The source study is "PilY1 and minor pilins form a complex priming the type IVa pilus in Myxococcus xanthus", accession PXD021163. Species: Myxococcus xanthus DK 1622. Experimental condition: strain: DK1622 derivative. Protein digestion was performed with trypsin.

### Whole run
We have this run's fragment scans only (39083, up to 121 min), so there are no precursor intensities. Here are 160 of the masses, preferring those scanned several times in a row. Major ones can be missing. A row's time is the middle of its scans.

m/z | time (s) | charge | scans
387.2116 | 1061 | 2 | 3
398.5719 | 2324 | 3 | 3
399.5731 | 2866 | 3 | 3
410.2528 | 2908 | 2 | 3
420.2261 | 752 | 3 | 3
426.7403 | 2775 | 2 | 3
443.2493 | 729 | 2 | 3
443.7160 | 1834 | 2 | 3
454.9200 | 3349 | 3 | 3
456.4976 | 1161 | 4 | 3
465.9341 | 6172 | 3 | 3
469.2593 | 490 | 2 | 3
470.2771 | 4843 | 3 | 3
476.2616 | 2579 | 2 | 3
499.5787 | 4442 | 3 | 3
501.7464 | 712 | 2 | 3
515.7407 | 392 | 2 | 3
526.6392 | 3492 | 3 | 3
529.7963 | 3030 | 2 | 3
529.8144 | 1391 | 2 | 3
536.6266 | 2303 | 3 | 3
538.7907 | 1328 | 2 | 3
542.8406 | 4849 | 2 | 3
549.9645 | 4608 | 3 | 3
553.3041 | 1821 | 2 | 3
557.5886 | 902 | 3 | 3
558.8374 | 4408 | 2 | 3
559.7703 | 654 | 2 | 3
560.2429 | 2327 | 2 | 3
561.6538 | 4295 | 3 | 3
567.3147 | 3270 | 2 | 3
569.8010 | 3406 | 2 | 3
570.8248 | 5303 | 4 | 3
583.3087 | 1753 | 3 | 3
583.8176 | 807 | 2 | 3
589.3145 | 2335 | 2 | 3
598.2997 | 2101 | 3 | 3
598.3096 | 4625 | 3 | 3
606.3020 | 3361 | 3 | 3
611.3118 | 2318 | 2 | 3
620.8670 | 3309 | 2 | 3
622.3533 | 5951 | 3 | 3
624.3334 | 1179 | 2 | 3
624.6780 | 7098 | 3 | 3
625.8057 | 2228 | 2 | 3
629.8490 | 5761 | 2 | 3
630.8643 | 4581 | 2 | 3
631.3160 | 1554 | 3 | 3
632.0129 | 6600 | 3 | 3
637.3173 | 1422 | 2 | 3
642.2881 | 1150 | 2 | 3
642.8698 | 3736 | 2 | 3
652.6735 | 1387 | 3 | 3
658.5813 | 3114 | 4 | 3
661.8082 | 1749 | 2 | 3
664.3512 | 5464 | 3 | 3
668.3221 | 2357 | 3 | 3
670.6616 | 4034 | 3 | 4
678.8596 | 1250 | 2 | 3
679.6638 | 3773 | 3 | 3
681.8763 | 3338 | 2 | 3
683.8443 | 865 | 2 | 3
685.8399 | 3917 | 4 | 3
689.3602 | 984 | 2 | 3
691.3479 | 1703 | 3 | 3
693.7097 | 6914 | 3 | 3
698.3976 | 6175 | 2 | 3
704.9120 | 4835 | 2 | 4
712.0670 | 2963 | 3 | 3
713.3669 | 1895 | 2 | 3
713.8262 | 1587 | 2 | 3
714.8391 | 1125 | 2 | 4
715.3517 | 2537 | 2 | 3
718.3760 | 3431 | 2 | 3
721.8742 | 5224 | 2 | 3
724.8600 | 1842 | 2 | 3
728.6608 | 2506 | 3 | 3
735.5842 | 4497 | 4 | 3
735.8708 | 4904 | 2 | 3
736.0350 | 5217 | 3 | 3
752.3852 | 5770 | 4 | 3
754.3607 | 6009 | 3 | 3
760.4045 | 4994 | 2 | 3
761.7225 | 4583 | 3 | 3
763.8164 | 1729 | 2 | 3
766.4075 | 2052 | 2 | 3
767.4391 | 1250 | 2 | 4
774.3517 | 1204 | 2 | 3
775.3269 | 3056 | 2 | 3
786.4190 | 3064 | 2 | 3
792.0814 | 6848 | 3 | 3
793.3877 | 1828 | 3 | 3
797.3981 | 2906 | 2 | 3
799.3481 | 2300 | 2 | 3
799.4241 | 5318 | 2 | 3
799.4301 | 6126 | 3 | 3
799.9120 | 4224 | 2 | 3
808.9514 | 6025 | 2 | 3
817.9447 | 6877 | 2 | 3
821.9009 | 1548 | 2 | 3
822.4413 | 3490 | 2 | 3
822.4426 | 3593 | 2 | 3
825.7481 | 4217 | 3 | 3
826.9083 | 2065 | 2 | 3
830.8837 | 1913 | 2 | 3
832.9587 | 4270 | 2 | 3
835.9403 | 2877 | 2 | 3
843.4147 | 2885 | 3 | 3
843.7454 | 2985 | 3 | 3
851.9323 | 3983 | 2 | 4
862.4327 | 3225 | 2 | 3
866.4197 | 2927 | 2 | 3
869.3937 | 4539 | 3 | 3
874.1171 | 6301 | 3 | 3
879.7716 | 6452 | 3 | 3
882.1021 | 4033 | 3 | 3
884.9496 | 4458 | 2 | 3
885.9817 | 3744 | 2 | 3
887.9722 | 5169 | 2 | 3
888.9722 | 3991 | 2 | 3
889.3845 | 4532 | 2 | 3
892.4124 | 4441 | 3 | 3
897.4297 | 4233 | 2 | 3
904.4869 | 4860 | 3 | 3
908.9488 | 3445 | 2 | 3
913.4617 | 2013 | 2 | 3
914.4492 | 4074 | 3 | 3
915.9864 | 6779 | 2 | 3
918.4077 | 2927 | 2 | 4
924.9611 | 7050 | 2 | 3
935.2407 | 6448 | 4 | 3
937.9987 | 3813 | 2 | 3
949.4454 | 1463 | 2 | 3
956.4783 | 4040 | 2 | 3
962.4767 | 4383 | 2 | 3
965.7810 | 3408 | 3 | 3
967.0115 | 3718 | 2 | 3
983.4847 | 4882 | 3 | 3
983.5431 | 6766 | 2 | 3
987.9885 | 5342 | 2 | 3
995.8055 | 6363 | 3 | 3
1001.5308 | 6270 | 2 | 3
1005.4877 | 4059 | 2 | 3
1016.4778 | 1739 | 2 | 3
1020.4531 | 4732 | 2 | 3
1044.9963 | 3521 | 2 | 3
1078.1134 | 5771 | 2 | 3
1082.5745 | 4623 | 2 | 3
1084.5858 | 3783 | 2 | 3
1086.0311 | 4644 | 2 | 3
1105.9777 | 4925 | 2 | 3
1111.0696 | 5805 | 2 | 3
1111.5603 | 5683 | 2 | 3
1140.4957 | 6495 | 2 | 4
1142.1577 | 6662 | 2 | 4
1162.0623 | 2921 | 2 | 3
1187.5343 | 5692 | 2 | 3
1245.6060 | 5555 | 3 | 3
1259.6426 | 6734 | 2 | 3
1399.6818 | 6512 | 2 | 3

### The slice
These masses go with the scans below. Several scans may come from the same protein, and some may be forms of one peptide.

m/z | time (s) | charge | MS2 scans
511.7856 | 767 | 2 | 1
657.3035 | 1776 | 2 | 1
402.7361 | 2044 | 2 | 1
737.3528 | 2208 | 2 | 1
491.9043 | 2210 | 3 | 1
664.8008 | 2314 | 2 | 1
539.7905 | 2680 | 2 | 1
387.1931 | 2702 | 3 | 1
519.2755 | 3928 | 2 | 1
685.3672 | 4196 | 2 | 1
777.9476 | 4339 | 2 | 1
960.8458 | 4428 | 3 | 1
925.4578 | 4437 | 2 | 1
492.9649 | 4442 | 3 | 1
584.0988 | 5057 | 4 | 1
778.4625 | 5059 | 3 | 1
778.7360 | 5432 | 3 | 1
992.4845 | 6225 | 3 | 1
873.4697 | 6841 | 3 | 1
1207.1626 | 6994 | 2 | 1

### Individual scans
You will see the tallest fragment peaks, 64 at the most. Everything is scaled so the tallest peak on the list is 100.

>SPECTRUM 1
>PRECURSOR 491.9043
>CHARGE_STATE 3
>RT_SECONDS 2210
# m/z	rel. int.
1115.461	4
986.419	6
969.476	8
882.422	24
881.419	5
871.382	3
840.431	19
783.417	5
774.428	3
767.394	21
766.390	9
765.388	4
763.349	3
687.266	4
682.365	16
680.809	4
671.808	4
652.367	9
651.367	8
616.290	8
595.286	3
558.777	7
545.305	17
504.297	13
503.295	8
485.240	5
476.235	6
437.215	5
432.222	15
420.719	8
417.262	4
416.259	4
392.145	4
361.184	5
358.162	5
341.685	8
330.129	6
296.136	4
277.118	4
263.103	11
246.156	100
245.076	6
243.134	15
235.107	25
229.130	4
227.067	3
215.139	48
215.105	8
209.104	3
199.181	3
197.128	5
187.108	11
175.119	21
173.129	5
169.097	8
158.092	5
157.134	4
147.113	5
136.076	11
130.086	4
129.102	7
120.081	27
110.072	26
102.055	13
Candidate: LEDFEGTHIADAR (high)
Source protein: DUF4442 domain-containing protein (MXAN_0867, Q1DDZ5)
Fragment matches: Imm-E = 102.055; Imm-H = 110.072; Imm-F = 120.081; y1-NH3 = 158.092; y1 = 175.119; a2 = 215.139; int(ED-H2O) = 227.067; y2-NH3 = 229.130; int(DF-CO) = 235.107; b2 = 243.134; int(ED) = 245.076; y2 = 246.156; int(DF) = 263.103; int(FE) = 277.118; int(GTH) = 296.136; y6^2 = 341.685; b3 = 358.162; y3 = 361.184; int(EDF) = 392.145; y8^2 = 420.719; y4 = 432.222; int(HIAD) = 437.215; y9-H2O^2 = 476.235; y9^2 = 485.240; y5 = 545.305; y10^2 = 558.777; y11^2 = 616.290; y12-H2O^2 = 671.808; y12^2 = 680.809; y6 = 682.365; y7-NH3 = 766.390; y7 = 783.417; y8 = 840.431; y9 = 969.476

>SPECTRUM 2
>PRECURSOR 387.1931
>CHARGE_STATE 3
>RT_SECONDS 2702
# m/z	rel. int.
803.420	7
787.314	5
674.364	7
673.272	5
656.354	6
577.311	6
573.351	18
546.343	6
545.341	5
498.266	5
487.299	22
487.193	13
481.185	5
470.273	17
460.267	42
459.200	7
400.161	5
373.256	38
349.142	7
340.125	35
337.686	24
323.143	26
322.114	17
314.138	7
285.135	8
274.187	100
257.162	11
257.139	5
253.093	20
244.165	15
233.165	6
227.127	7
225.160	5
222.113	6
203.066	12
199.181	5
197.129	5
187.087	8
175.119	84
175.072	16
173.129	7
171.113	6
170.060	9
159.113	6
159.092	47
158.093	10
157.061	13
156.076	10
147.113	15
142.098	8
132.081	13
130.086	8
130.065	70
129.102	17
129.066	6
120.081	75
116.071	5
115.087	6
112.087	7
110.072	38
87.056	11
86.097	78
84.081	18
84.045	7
Candidate: SDHFWNVVR (high)
Source protein: [acyl-carrier-protein] S-malonyltransferase (fabD, Q1D5F1)
Fragment matches: Imm-N = 87.056; Imm-H = 110.072; Imm-R-NH3 = 112.087; Imm-F = 120.081; y1-NH3 = 158.093; Imm-W = 159.092; a2 = 175.072; y1 = 175.119; b2 = 203.066; int(DH) = 253.093; int(HF-CO) = 257.139; y2-NH3 = 257.162; y2 = 274.187; int(HF) = 285.135; b3-H2O = 322.114; b3 = 340.125; y3 = 373.256; int(DHF) = 400.161; a4 = 459.200; y4-NH3 = 470.273; b4 = 487.193; y4 = 487.299; y5-NH3 = 656.354; b5 = 673.272; b6 = 787.314; y6-NH3 = 803.420

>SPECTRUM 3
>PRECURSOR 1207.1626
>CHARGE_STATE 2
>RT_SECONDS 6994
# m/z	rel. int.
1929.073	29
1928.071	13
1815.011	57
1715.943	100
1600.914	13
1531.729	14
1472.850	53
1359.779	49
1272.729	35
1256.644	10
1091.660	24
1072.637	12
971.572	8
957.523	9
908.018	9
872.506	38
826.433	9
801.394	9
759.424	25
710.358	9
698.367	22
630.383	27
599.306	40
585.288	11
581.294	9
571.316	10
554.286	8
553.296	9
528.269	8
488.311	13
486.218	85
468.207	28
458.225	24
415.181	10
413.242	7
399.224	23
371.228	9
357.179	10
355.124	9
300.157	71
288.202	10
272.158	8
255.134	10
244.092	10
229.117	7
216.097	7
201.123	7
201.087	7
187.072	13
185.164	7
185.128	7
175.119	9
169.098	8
Candidate: no peptide assigned

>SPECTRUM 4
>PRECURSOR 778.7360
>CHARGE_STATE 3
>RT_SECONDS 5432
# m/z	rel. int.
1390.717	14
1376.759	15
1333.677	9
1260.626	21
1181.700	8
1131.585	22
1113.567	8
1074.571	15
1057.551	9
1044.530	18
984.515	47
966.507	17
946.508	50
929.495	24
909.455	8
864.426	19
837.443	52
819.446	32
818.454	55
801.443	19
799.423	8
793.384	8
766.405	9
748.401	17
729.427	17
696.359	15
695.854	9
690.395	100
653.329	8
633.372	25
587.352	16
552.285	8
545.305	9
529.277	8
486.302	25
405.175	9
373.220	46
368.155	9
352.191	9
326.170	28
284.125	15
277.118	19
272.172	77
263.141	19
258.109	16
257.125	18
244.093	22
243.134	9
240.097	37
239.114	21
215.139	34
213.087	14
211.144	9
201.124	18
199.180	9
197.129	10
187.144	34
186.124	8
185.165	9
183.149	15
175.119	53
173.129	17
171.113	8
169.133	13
Candidate: ETALHTLAFFEQQQGFLTPR (high)
Source protein: Carboxypeptidase regulatory-like domain-containing protein (MXAN_4396, Q1D454)
Fragment matches: y1 = 175.119; int(TL-CO) = 187.144; int(TL-H2O) = 197.129; b2-H2O = 213.087; int(TL) = 215.139; int(HT) = 239.114; int(EQ-H2O) = 240.097; int(QQ) = 257.125; int(EQ) = 258.109; y2 = 272.172; int(FE) = 277.118; b3-H2O = 284.125; y3 = 373.220; int(FEQ) = 405.175; y4 = 486.302; y9-NH3^2 = 529.277; y5 = 633.372; b6 = 653.329; y6 = 690.395; b7-H2O = 748.401; b7 = 766.405; y7 = 818.454; b8 = 837.443; y8 = 946.508; b9-H2O = 966.507; b9 = 984.515; y9-NH3 = 1057.551; y9 = 1074.571; b10-H2O = 1113.567; b10 = 1131.585; b11 = 1260.626

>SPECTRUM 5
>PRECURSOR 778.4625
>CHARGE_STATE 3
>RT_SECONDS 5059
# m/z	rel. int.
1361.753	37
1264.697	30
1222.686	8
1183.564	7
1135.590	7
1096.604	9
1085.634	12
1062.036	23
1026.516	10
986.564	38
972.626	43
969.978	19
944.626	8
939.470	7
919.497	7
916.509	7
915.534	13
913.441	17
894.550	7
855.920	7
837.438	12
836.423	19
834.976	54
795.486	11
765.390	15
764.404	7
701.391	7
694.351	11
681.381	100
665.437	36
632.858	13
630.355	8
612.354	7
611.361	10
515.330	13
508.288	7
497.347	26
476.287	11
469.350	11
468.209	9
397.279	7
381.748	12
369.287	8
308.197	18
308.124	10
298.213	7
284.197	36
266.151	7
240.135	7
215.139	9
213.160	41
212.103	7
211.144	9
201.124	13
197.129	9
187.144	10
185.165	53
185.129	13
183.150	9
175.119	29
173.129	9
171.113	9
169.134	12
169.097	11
Candidate: KLAALPAPPLPPASDVALHLSVR (fairly high)
Source protein: 16S rRNA (cytosine(967)-C(5))-methyltransferase (rsmB, Q1DCG5)
Fragment matches: y1 = 175.119; int(PAP) = 266.151; int(PPL) = 308.197; b8^2 = 381.748; int(PPASD) = 468.209; a5 = 469.350; int(PAPPL) = 476.287; b5 = 497.347; y5 = 611.361; y12^2 = 632.858; b7 = 665.437; y13^2 = 681.381; y7 = 795.486; y16^2 = 834.976; y8 = 894.550; a10 = 944.626; b10 = 972.626; y10 = 1096.604; y12 = 1264.697; y13 = 1361.753
Probable co-eluting peptide: VIAIIDEDDEHVATLADQVIR, charge 3, m/z 779.08; its peaks: b2 = 213.160; b3 = 284.197; b4 = 397.279; y4 = 515.330; y5 = 630.355; y6 = 701.391; y9 = 986.564; y10 = 1085.634; y11 = 1222.686

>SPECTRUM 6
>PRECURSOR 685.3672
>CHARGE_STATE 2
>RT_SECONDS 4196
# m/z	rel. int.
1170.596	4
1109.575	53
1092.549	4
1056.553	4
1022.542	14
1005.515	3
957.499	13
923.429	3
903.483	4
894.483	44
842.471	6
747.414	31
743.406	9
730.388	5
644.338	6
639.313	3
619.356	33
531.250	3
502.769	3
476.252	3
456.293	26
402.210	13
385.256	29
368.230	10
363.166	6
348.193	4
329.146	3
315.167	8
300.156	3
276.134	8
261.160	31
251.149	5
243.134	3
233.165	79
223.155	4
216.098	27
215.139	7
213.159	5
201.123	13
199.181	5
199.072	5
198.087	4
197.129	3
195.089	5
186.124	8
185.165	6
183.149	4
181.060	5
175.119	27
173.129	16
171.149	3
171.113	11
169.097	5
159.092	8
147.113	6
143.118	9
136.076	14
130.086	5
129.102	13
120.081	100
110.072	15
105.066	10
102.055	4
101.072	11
Candidate: FLSQFQYAPLR (high)
Source protein: [acyl-carrier-protein] S-malonyltransferase (fabD, Q1D5F1)
Fragment matches: Imm-Q = 101.072; Imm-F = 120.081; Imm-Y = 136.076; int(AP) = 169.097; int(LS-CO) = 173.129; y1 = 175.119; int(SQ-H2O) = 198.087; int(LS) = 201.123; int(SQ) = 216.098; a2 = 233.165; b2 = 261.160; int(QF) = 276.134; b3 = 348.193; int(SQF) = 363.166; y3-NH3 = 368.230; y3 = 385.256; y4 = 456.293; b4 = 476.252; y5 = 619.356; y6-NH3 = 730.388; y6 = 747.414; y7 = 894.483; y8-NH3 = 1005.515; y8 = 1022.542; y9-NH3 = 1092.549; y9 = 1109.575

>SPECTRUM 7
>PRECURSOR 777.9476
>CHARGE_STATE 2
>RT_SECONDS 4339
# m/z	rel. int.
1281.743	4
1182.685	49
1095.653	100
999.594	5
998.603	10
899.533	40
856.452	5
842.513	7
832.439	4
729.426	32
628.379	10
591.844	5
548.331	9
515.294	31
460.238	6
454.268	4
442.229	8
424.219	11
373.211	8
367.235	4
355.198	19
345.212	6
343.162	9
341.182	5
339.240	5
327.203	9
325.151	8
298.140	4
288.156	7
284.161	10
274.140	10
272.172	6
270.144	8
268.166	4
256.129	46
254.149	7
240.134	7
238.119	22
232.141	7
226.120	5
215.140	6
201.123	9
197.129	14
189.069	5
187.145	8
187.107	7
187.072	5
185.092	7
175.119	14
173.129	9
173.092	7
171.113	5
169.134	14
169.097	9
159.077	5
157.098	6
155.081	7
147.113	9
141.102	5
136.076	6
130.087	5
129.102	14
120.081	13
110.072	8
Candidate: ATTVSPVGITLPSVGR (high)
Source protein: 16S rRNA (cytosine(967)-C(5))-methyltransferase (rsmB, Q1DCG5)
Fragment matches: int(VG-CO) = 129.102; b2-H2O = 155.081; int(VG) = 157.098; int(VS-H2O) = 169.097; int(PV-CO) = 169.134; int(GI) = 171.113; b2 = 173.092; int(TV-CO) = 173.129; y1 = 175.119; int(SP) = 185.092; int(VS) = 187.107; int(IT-CO) = 187.145; int(PV) = 197.129; int(TV) = 201.123; int(IT) = 215.140; y2 = 232.141; int(PVG) = 254.149; b3-H2O = 256.129; int(TVS-H2O) = 270.144; b3 = 274.140; int(VSP) = 284.161; int(TVS) = 288.156; int(SPVG) = 341.182; a4 = 345.212; b4-H2O = 355.198; int(PVGI) = 367.235; b4 = 373.211; b5-H2O = 442.229; b5 = 460.238; y5 = 515.294; y11^2 = 548.331; y12^2 = 591.844; y6 = 628.379; y7 = 729.426; y8 = 842.513; y9 = 899.533; y10 = 998.603; y11 = 1095.653; y12 = 1182.685

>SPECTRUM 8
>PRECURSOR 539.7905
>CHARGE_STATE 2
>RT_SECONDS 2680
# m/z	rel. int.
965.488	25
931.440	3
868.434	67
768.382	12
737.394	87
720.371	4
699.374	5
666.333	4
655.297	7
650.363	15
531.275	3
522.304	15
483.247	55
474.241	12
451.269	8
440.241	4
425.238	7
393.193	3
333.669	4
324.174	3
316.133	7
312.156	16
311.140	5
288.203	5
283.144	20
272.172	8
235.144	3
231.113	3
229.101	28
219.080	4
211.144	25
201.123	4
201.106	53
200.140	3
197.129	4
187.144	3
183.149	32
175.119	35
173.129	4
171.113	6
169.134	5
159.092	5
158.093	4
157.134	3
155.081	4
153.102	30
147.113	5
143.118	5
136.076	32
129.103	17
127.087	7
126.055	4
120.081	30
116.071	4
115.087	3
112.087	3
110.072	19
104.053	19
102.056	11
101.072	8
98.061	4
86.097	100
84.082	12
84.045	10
Candidate: LPMSQAYLR (high)
Source protein: 16S rRNA (cytosine(967)-C(5))-methyltransferase (rsmB, Q1DCG5)
Fragment matches: Imm-Q-NH3 = 84.045; Imm-L/I = 86.097; Imm-Q = 101.072; Imm-M = 104.053; Imm-R-NH3 = 112.087; Imm-Y = 136.076; y1-NH3 = 158.093; y1 = 175.119; a2 = 183.149; int(PM-CO) = 201.106; b2 = 211.144; int(MS) = 219.080; int(PM) = 229.101; y2 = 288.203; int(PMS) = 316.133; b3-H2O = 324.174; y3 = 451.269; y8-H2O^2 = 474.241; y8^2 = 483.247; y4 = 522.304; parent-NH3^2 = 531.275; y5 = 650.363; y6-NH3 = 720.371; y6 = 737.394; y7 = 868.434; y8 = 965.488

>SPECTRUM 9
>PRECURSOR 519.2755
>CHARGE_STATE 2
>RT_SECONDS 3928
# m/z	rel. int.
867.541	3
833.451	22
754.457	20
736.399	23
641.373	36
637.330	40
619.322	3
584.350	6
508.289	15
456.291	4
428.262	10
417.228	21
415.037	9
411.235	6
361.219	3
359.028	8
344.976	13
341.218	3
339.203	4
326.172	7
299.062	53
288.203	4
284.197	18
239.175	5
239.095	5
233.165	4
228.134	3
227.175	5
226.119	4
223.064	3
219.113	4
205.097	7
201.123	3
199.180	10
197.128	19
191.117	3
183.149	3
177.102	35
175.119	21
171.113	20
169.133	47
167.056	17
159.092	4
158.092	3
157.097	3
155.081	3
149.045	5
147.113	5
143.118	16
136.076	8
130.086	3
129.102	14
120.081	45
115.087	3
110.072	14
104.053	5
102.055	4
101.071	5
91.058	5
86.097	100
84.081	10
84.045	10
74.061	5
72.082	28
Candidate: GFPVEFSVR (high)
Source protein: Efflux transporter, AcrB/AcrD/AcrF family, inner membrane component (MXAN_3903, Q1D5J0)
Fragment matches: Imm-V = 72.082; Imm-E-H2O = 84.045; Imm-E = 102.055; Imm-F = 120.081; y1-NH3 = 158.092; y1 = 175.119; a2 = 177.102; b2 = 205.097; int(PVE) = 326.172; y3 = 361.219; y7^2 = 417.228; y4 = 508.289; y5-H2O = 619.322; y5 = 637.330; y6 = 736.399; y7 = 833.451
Probable co-eluting peptide: GILLGGVPGVR, charge 2, m/z 519.33; its peaks: b2 = 171.113; b3 = 284.197; y4 = 428.262; y6 = 584.350; y7 = 641.373; y8 = 754.457; y9 = 867.541

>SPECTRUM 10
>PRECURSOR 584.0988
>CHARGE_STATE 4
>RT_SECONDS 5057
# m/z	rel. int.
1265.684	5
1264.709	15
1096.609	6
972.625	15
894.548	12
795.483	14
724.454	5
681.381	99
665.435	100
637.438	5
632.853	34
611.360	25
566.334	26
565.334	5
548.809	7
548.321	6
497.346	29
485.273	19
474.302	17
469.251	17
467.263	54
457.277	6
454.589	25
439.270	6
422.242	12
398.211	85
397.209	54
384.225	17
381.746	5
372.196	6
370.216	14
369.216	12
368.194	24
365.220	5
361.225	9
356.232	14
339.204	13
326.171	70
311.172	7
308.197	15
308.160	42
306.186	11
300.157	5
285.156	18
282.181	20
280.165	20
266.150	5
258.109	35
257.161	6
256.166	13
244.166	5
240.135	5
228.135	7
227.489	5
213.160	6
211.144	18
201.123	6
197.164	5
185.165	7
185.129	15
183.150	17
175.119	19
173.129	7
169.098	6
The same neutral mass as scan 5, at another charge and at about the same time. The peaks in common include scan 5's y1, y5, y7, y8, y10, y12, y12^2 and y13^2.
Candidate: KLAALPAPPLPPASDVALHLSVR (high)
Source protein: 16S rRNA (cytosine(967)-C(5))-methyltransferase (rsmB, Q1DCG5)
Fragment matches: y1 = 175.119; int(LAA) = 256.166; y2-NH3 = 257.161; int(PAP) = 266.150; int(ALP) = 282.181; y5^2 = 306.186; int(PPL) = 308.197; y3 = 361.225; b8^2 = 381.746; y12^3 = 422.242; y8-NH3^2 = 439.270; y13^3 = 454.589; y4-NH3 = 457.277; y4 = 474.302; b5 = 497.346; y10^2 = 548.809; y5 = 611.360; y12^2 = 632.853; a7 = 637.438; b7 = 665.435; y13^2 = 681.381; y6 = 724.454; y7 = 795.483; y8 = 894.548; b10 = 972.625; y10 = 1096.609; y12 = 1264.709

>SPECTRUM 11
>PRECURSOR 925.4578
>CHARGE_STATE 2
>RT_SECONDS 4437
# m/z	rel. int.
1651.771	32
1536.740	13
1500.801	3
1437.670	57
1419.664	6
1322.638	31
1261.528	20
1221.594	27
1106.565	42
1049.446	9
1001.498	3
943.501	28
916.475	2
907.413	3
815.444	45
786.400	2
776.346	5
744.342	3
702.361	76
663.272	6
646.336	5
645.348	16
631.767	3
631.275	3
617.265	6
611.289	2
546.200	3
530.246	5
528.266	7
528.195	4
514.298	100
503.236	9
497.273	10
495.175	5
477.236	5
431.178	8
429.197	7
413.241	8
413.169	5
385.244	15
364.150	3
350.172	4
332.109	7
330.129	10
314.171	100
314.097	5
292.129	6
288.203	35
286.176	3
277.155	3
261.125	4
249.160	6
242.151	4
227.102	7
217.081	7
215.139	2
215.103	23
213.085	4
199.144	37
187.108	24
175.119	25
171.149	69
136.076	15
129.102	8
Candidate: VVDVDTDYQLGMPELR (high)
Source protein: Efflux transporter, AcrB/AcrD/AcrF family, inner membrane component (MXAN_3903, Q1D5J0)
Fragment matches: Imm-Y = 136.076; a2 = 171.149; y1 = 175.119; int(VD-CO) = 187.108; b2 = 199.144; int(VD) = 215.103; int(DT) = 217.081; int(PE) = 227.102; int(QL) = 242.151; a3 = 286.176; y2 = 288.203; int(YQ) = 292.129; int(DTD-H2O) = 314.097; b3 = 314.171; int(DVD) = 330.129; int(DTD) = 332.109; a4 = 385.244; b4 = 413.241; int(VDVD) = 429.197; int(DVDT) = 431.178; int(DTDY) = 495.175; y4-NH3 = 497.273; y4 = 514.298; b5 = 528.266; y6 = 702.361; b7 = 744.342; y7 = 815.444; b8 = 907.413; y8 = 943.501; y9 = 1106.565; y10 = 1221.594; y11 = 1322.638; y12-H2O = 1419.664; y12 = 1437.670; y13 = 1536.740; y14 = 1651.771

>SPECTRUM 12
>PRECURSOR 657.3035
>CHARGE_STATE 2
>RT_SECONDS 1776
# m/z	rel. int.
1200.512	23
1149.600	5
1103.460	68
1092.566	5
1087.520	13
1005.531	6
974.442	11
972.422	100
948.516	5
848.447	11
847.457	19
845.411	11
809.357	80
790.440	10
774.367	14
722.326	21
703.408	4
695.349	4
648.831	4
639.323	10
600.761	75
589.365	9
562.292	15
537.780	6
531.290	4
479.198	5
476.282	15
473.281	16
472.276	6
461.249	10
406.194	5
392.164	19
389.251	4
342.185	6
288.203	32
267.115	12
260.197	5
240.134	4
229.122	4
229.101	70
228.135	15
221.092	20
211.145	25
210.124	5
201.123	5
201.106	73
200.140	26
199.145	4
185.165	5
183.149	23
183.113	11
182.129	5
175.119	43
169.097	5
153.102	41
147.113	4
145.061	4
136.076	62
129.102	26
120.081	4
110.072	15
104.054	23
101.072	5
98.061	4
Candidate: IPMYSC(+57.02)TTANR (high)
Source protein: [acyl-carrier-protein] S-malonyltransferase (fabD, Q1D5F1)
Fragment matches: Imm-M = 104.054; Imm-Y = 136.076; y1 = 175.119; a2 = 183.149; int(PM-CO) = 201.106; b2 = 211.145; int(PM) = 229.101; b3 = 342.185; int(PMY) = 392.164; y4 = 461.249; int(PMYS) = 479.198; y5 = 562.292; y10^2 = 600.761; y6 = 722.326; y7 = 809.357; y8 = 972.422; y9 = 1103.460; y10 = 1200.512

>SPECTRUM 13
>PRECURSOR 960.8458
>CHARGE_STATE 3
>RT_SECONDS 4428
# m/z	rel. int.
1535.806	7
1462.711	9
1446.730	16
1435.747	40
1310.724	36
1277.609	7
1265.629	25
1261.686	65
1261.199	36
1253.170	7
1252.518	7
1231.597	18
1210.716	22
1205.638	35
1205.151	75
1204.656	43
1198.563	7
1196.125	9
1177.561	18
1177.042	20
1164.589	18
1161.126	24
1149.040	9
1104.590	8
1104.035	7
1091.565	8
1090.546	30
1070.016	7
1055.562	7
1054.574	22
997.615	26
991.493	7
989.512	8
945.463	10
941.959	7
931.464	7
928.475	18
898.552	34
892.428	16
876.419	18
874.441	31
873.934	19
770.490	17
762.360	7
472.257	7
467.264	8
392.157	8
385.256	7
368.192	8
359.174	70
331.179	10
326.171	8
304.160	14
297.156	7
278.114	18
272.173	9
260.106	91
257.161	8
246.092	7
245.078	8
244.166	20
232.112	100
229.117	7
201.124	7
Candidate: C(+57.02)VVISNVTGRPYAHDNVVQGLALQLR as its M+1 isotope (fairly high)
Source protein: [acyl-carrier-protein] S-malonyltransferase (fabD, Q1D5F1)
Fragment matches: int(IS) = 201.124; a2 = 232.112; b2 = 260.106; a3 = 331.179; b3 = 359.174; b4 = 472.257; y7 = 770.490; b16^2 = 892.428; y8 = 898.552; b17^2 = 941.959; b18^2 = 991.493; y9 = 997.615; y19^2 = 1054.574; y21^2 = 1161.126; y22-NH3^2 = 1196.125; y22^2 = 1204.656; y22^2 isotope = 1205.151; y11 = 1210.716; y23^2 = 1261.199; y24^2 = 1310.724

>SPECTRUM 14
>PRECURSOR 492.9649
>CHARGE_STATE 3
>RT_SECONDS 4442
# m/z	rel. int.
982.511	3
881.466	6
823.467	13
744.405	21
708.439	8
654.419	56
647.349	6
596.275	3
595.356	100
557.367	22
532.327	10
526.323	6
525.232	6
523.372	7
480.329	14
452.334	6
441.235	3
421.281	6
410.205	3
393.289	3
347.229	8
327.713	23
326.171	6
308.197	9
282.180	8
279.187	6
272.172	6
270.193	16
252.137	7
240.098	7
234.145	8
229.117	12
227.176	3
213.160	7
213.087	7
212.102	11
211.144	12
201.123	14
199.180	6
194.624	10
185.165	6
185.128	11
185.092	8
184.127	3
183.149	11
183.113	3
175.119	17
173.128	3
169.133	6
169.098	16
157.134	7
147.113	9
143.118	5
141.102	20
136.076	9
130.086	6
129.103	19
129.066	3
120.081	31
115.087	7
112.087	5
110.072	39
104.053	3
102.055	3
Candidate: RLPLDIDPPIISK (high)
Source protein: Efflux transporter, AcrB/AcrD/AcrF family, inner membrane component (MXAN_3903, Q1D5J0)
Fragment matches: Imm-R-NH3 = 112.087; y1-H2O = 129.103; y1-NH3 = 130.086; y1 = 147.113; int(IS-CO) = 173.128; b3-H2O^2 = 175.119; int(IS-H2O) = 183.113; int(LP-CO) = 183.149; b3^2 = 184.127; int(DP-CO) = 185.092; int(II-CO) = 199.180; int(IS) = 201.123; int(LP) = 211.144; int(DP) = 213.087; int(II) = 227.176; int(LD) = 229.117; y2 = 234.145; b2 = 270.193; y5^2 = 279.187; int(PPI) = 308.197; int(PLD) = 326.171; y6^2 = 327.713; y3 = 347.229; int(PPII) = 421.281; a4 = 452.334; b4 = 480.329; y5 = 557.367; b5 = 595.356; y6 = 654.419; b6 = 708.439; b7 = 823.467

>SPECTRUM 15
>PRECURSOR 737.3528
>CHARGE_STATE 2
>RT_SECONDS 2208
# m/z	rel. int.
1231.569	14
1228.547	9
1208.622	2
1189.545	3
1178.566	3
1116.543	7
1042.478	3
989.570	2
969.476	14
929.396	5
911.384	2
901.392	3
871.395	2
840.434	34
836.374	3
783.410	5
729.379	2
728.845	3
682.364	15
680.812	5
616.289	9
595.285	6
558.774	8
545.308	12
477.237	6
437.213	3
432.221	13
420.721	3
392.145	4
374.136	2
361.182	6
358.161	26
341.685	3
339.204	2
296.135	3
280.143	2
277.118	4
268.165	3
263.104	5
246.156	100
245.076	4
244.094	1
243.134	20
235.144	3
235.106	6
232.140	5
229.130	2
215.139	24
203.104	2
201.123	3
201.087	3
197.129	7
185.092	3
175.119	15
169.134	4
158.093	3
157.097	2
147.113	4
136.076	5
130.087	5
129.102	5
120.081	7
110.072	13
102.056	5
The same neutral mass as scan 1, in a different charge state and at about the same time. The peaks in common include that scan's y6^2, y7, y8, y8^2, y9, y10^2, y11^2 and y12^2.
Candidate: LEDFEGTHIADAR (high)
Source protein: DUF4442 domain-containing protein (MXAN_0867, Q1DDZ5)
Fragment matches: Imm-E = 102.056; Imm-H = 110.072; Imm-F = 120.081; y1-NH3 = 158.093; y1 = 175.119; a2 = 215.139; y2-NH3 = 229.130; int(DF-CO) = 235.106; b2 = 243.134; int(ED) = 245.076; y2 = 246.156; int(DF) = 263.104; int(FE) = 277.118; int(GTH) = 296.135; y6^2 = 341.685; b3 = 358.161; y3 = 361.182; int(EDF-H2O) = 374.136; int(EDF) = 392.145; y8^2 = 420.721; y4 = 432.221; int(HIAD) = 437.213; y5 = 545.308; y10^2 = 558.774; y11^2 = 616.289; y12^2 = 680.812; y6 = 682.364; parent-NH3^2 = 728.845; y7 = 783.410; y8 = 840.434; b8-H2O = 911.384; b8 = 929.396; y9 = 969.476; b9 = 1042.478; y10 = 1116.543; b11 = 1228.547; y11 = 1231.569

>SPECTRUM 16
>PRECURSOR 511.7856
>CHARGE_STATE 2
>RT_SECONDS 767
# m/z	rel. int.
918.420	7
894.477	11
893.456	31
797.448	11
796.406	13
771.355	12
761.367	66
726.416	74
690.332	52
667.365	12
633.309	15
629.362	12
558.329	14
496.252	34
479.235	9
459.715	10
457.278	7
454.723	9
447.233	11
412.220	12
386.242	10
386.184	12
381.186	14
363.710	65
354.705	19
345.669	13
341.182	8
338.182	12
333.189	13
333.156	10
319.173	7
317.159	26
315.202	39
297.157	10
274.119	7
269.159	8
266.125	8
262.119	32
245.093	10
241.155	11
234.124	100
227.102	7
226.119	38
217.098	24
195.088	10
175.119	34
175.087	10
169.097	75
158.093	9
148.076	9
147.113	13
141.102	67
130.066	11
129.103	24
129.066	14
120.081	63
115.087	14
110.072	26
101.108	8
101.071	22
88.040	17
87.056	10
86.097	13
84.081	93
Candidate: GAPAPATAAPAK (high)
Source protein: [acyl-carrier-protein] S-malonyltransferase (fabD, Q1D5F1)
Fragment matches: Imm-K-NH3 = 84.081; a2 = 101.071; Imm-K = 101.108; b2 = 129.066; y1-H2O = 129.103; y1 = 147.113; b3 = 226.119; a4 = 269.159; b4 = 297.157; y3 = 315.202; int(APAT) = 341.182; y8-H2O^2 = 354.705; y8^2 = 363.710; y4 = 386.242; int(PATAA) = 412.220; b6-H2O = 447.233; y5 = 457.278; y6 = 558.329; y7 = 629.362; y8 = 726.416; y9 = 797.448
Probable co-eluting peptide: NFAGHYSAR, charge 2, m/z 511.74; its peaks: y1 = 175.119; b2 = 262.119; b3 = 333.156; y3 = 333.189; y4 = 496.252; y5 = 633.309; y6 = 690.332; y7 = 761.367

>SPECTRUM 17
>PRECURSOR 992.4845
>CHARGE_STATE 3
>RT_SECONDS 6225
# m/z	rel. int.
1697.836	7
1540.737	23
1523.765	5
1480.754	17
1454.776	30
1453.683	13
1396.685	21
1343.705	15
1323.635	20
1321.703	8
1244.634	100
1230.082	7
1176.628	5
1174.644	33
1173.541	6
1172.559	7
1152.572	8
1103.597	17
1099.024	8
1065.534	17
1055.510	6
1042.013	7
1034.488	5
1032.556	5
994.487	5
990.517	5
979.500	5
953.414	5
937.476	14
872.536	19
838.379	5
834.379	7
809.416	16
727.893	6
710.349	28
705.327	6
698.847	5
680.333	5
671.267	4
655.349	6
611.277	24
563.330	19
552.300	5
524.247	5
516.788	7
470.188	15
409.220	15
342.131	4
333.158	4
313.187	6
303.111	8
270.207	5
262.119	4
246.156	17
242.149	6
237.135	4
Candidate: SNPEDQPILWVGVSGPFSQQVVSDYAR (fairly high)
Source protein: Efflux transporter, AcrB/AcrD/AcrF family, inner membrane component (MXAN_3903, Q1D5J0)
Fragment matches: y2 = 246.156; int(PED) = 342.131; y3 = 409.220; int(PEDQ) = 470.188; y4 = 524.247; y5 = 611.277; b6 = 671.267; y12^2 = 698.847; y6 = 710.349; y7 = 809.416; y8 = 937.476; b9 = 994.487; y9 = 1065.534; y10 = 1152.572; y12 = 1396.685; y14 = 1540.737

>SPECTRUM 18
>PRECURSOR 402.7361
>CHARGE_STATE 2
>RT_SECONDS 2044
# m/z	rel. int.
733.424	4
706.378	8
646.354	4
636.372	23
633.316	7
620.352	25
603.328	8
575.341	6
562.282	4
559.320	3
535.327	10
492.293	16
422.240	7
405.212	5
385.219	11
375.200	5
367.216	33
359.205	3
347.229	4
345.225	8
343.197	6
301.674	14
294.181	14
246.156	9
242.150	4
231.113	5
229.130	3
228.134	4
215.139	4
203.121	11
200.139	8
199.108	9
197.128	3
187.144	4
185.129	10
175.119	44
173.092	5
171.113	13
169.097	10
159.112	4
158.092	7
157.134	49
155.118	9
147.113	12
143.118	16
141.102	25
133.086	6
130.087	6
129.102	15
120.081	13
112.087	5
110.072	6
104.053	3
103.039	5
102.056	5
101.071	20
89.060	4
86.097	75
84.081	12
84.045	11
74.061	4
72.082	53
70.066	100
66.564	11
Candidate: APTIQFK (high)
Source protein: Lipoprotein (BHS09_04355, A0AAE6FWA5)
Fragment matches: Imm-P = 70.066; Imm-T = 74.061; Imm-Q-NH3 = 84.045; Imm-K-NH3 = 84.081; Imm-L/I = 86.097; Imm-Q = 101.071; Imm-F = 120.081; y1-H2O = 129.102; y1-NH3 = 130.087; a2 = 141.102; y1 = 147.113; b2 = 169.097; int(PT-CO) = 171.113; int(TI-CO) = 187.144; int(TI-H2O) = 197.128; int(PT) = 199.108; int(TI) = 215.139; a3 = 242.150; y2 = 294.181; int(TIQ) = 343.197; y6^2 = 367.216; y3-NH3 = 405.212; y3 = 422.240; y4 = 535.327; y5 = 636.372; y6 = 733.424

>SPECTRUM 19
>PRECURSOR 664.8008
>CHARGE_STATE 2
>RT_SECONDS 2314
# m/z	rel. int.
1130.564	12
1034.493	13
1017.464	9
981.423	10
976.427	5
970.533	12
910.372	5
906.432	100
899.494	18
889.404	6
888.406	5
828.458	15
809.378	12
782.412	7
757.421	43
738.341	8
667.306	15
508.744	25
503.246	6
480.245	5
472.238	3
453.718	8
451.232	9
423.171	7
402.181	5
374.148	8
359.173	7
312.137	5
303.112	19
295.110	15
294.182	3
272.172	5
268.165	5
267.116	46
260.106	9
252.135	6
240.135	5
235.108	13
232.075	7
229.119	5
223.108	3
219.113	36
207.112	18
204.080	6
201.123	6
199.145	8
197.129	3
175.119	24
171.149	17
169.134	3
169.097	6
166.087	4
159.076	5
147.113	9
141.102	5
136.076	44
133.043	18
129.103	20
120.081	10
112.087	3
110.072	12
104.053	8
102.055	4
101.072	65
Candidate: YMQPAASEFER (high)
Source protein: [acyl-carrier-protein] S-malonyltransferase (fabD, Q1D5F1)
Fragment matches: Imm-Q = 101.072; Imm-E = 102.055; Imm-M = 104.053; Imm-R-NH3 = 112.087; Imm-F = 120.081; Imm-Y = 136.076; int(PA-CO) = 141.102; int(AS) = 159.076; int(PA) = 169.097; y1 = 175.119; int(PAA) = 240.135; int(MQ) = 260.106; a2 = 267.116; b2 = 295.110; b3 = 423.171; y3 = 451.232; y8^2 = 453.718; y9-H2O^2 = 508.744; y5 = 667.306; y6 = 738.341; y7 = 809.378; y8-NH3 = 889.404; y8 = 906.432; y9-NH3 = 1017.464; y9 = 1034.493

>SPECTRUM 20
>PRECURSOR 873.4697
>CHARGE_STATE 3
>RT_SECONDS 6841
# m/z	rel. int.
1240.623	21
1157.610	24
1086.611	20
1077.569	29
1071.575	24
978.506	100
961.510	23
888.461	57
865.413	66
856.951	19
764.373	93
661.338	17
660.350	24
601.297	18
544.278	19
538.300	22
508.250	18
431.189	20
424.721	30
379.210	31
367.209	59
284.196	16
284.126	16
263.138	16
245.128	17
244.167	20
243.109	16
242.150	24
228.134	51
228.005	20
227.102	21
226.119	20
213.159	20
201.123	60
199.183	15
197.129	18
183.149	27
Candidate: GGTGALVTLGPLAVGNYVLTGQAEGFR (fairly high)
Source protein: Carboxypeptidase regulatory-like domain-containing protein (MXAN_4396, Q1D454)
Fragment matches: int(AVG) = 228.134; int(GAL) = 242.150; int(ALV) = 284.196; y3 = 379.210; y4 = 508.250; b7-H2O = 538.300; y7 = 764.373; y8 = 865.413; y9 = 978.506; y10 = 1077.569; y11 = 1240.623

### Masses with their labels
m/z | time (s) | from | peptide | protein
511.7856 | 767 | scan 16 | GAPAPATAAPAK | fabD
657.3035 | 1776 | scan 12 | IPMYSC(+57.02)TTANR | fabD
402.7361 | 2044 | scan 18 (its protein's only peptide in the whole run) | APTIQFK | Lipoprotein (A0AAE6FWA5) (rests on one peptide)
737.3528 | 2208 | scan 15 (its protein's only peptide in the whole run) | LEDFEGTHIADAR | DUF4442 domain-containing protein (Q1DDZ5) (rests on one peptide)
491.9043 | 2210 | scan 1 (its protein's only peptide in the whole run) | LEDFEGTHIADAR | DUF4442 domain-containing protein (Q1DDZ5) (rests on one peptide)
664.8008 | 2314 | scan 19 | YMQPAASEFER | fabD
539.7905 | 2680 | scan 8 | LPMSQAYLR | rsmB
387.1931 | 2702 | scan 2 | SDHFWNVVR | fabD
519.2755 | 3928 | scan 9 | GFPVEFSVR | Efflux transporter, AcrB/AcrD/AcrF family, inner membrane component (Q1D5J0)
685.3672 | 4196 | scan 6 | FLSQFQYAPLR | fabD
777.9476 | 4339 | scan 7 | ATTVSPVGITLPSVGR | rsmB
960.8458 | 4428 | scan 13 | C(+57.02)VVISNVTGRPYAHDNVVQGLALQLR as its M+1 isotope | fabD
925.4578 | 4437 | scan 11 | VVDVDTDYQLGMPELR | Efflux transporter, AcrB/AcrD/AcrF family, inner membrane component (Q1D5J0)
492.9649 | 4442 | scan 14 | RLPLDIDPPIISK | Efflux transporter, AcrB/AcrD/AcrF family, inner membrane component (Q1D5J0)
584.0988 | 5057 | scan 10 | KLAALPAPPLPPASDVALHLSVR | rsmB
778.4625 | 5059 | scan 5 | KLAALPAPPLPPASDVALHLSVR | rsmB
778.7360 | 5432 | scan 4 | ETALHTLAFFEQQQGFLTPR | Carboxypeptidase regulatory-like domain-containing protein (Q1D454)
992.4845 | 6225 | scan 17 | SNPEDQPILWVGVSGPFSQQVVSDYAR | Efflux transporter, AcrB/AcrD/AcrF family, inner membrane component (Q1D5J0)
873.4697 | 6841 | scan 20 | GGTGALVTLGPLAVGNYVLTGQAEGFR | Carboxypeptidase regulatory-like domain-containing protein (Q1D454)
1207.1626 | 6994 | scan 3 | unassigned | -

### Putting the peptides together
- Scans 2, 6, 12, 13, 16 and 19: 6 peptides of [acyl-carrier-protein] S-malonyltransferase (fabD, Q1D5F1). These scans cover residues 236-246, 252-260, 556-603 and 642-653 of its 657 residues.
- Scans 4 and 20: 2 peptides of Carboxypeptidase regulatory-like domain-containing protein (MXAN_4396, Q1D454). These scans cover residues 105-124 and 370-396 of its 989 residues.
- Scans 5, 7, 8 and 10: 3 peptides of 16S rRNA (cytosine(967)-C(5))-methyltransferase (rsmB, Q1DCG5). These scans cover residues 123-145, 205-220 and 410-418 of its 438 residues.
- Scans 9, 11, 14 and 17: 4 peptides of Efflux transporter, AcrB/AcrD/AcrF family, inner membrane component (MXAN_3903, Q1D5J0). These scans cover residues 118-157, 657-665 and 689-704 of its 1041 residues.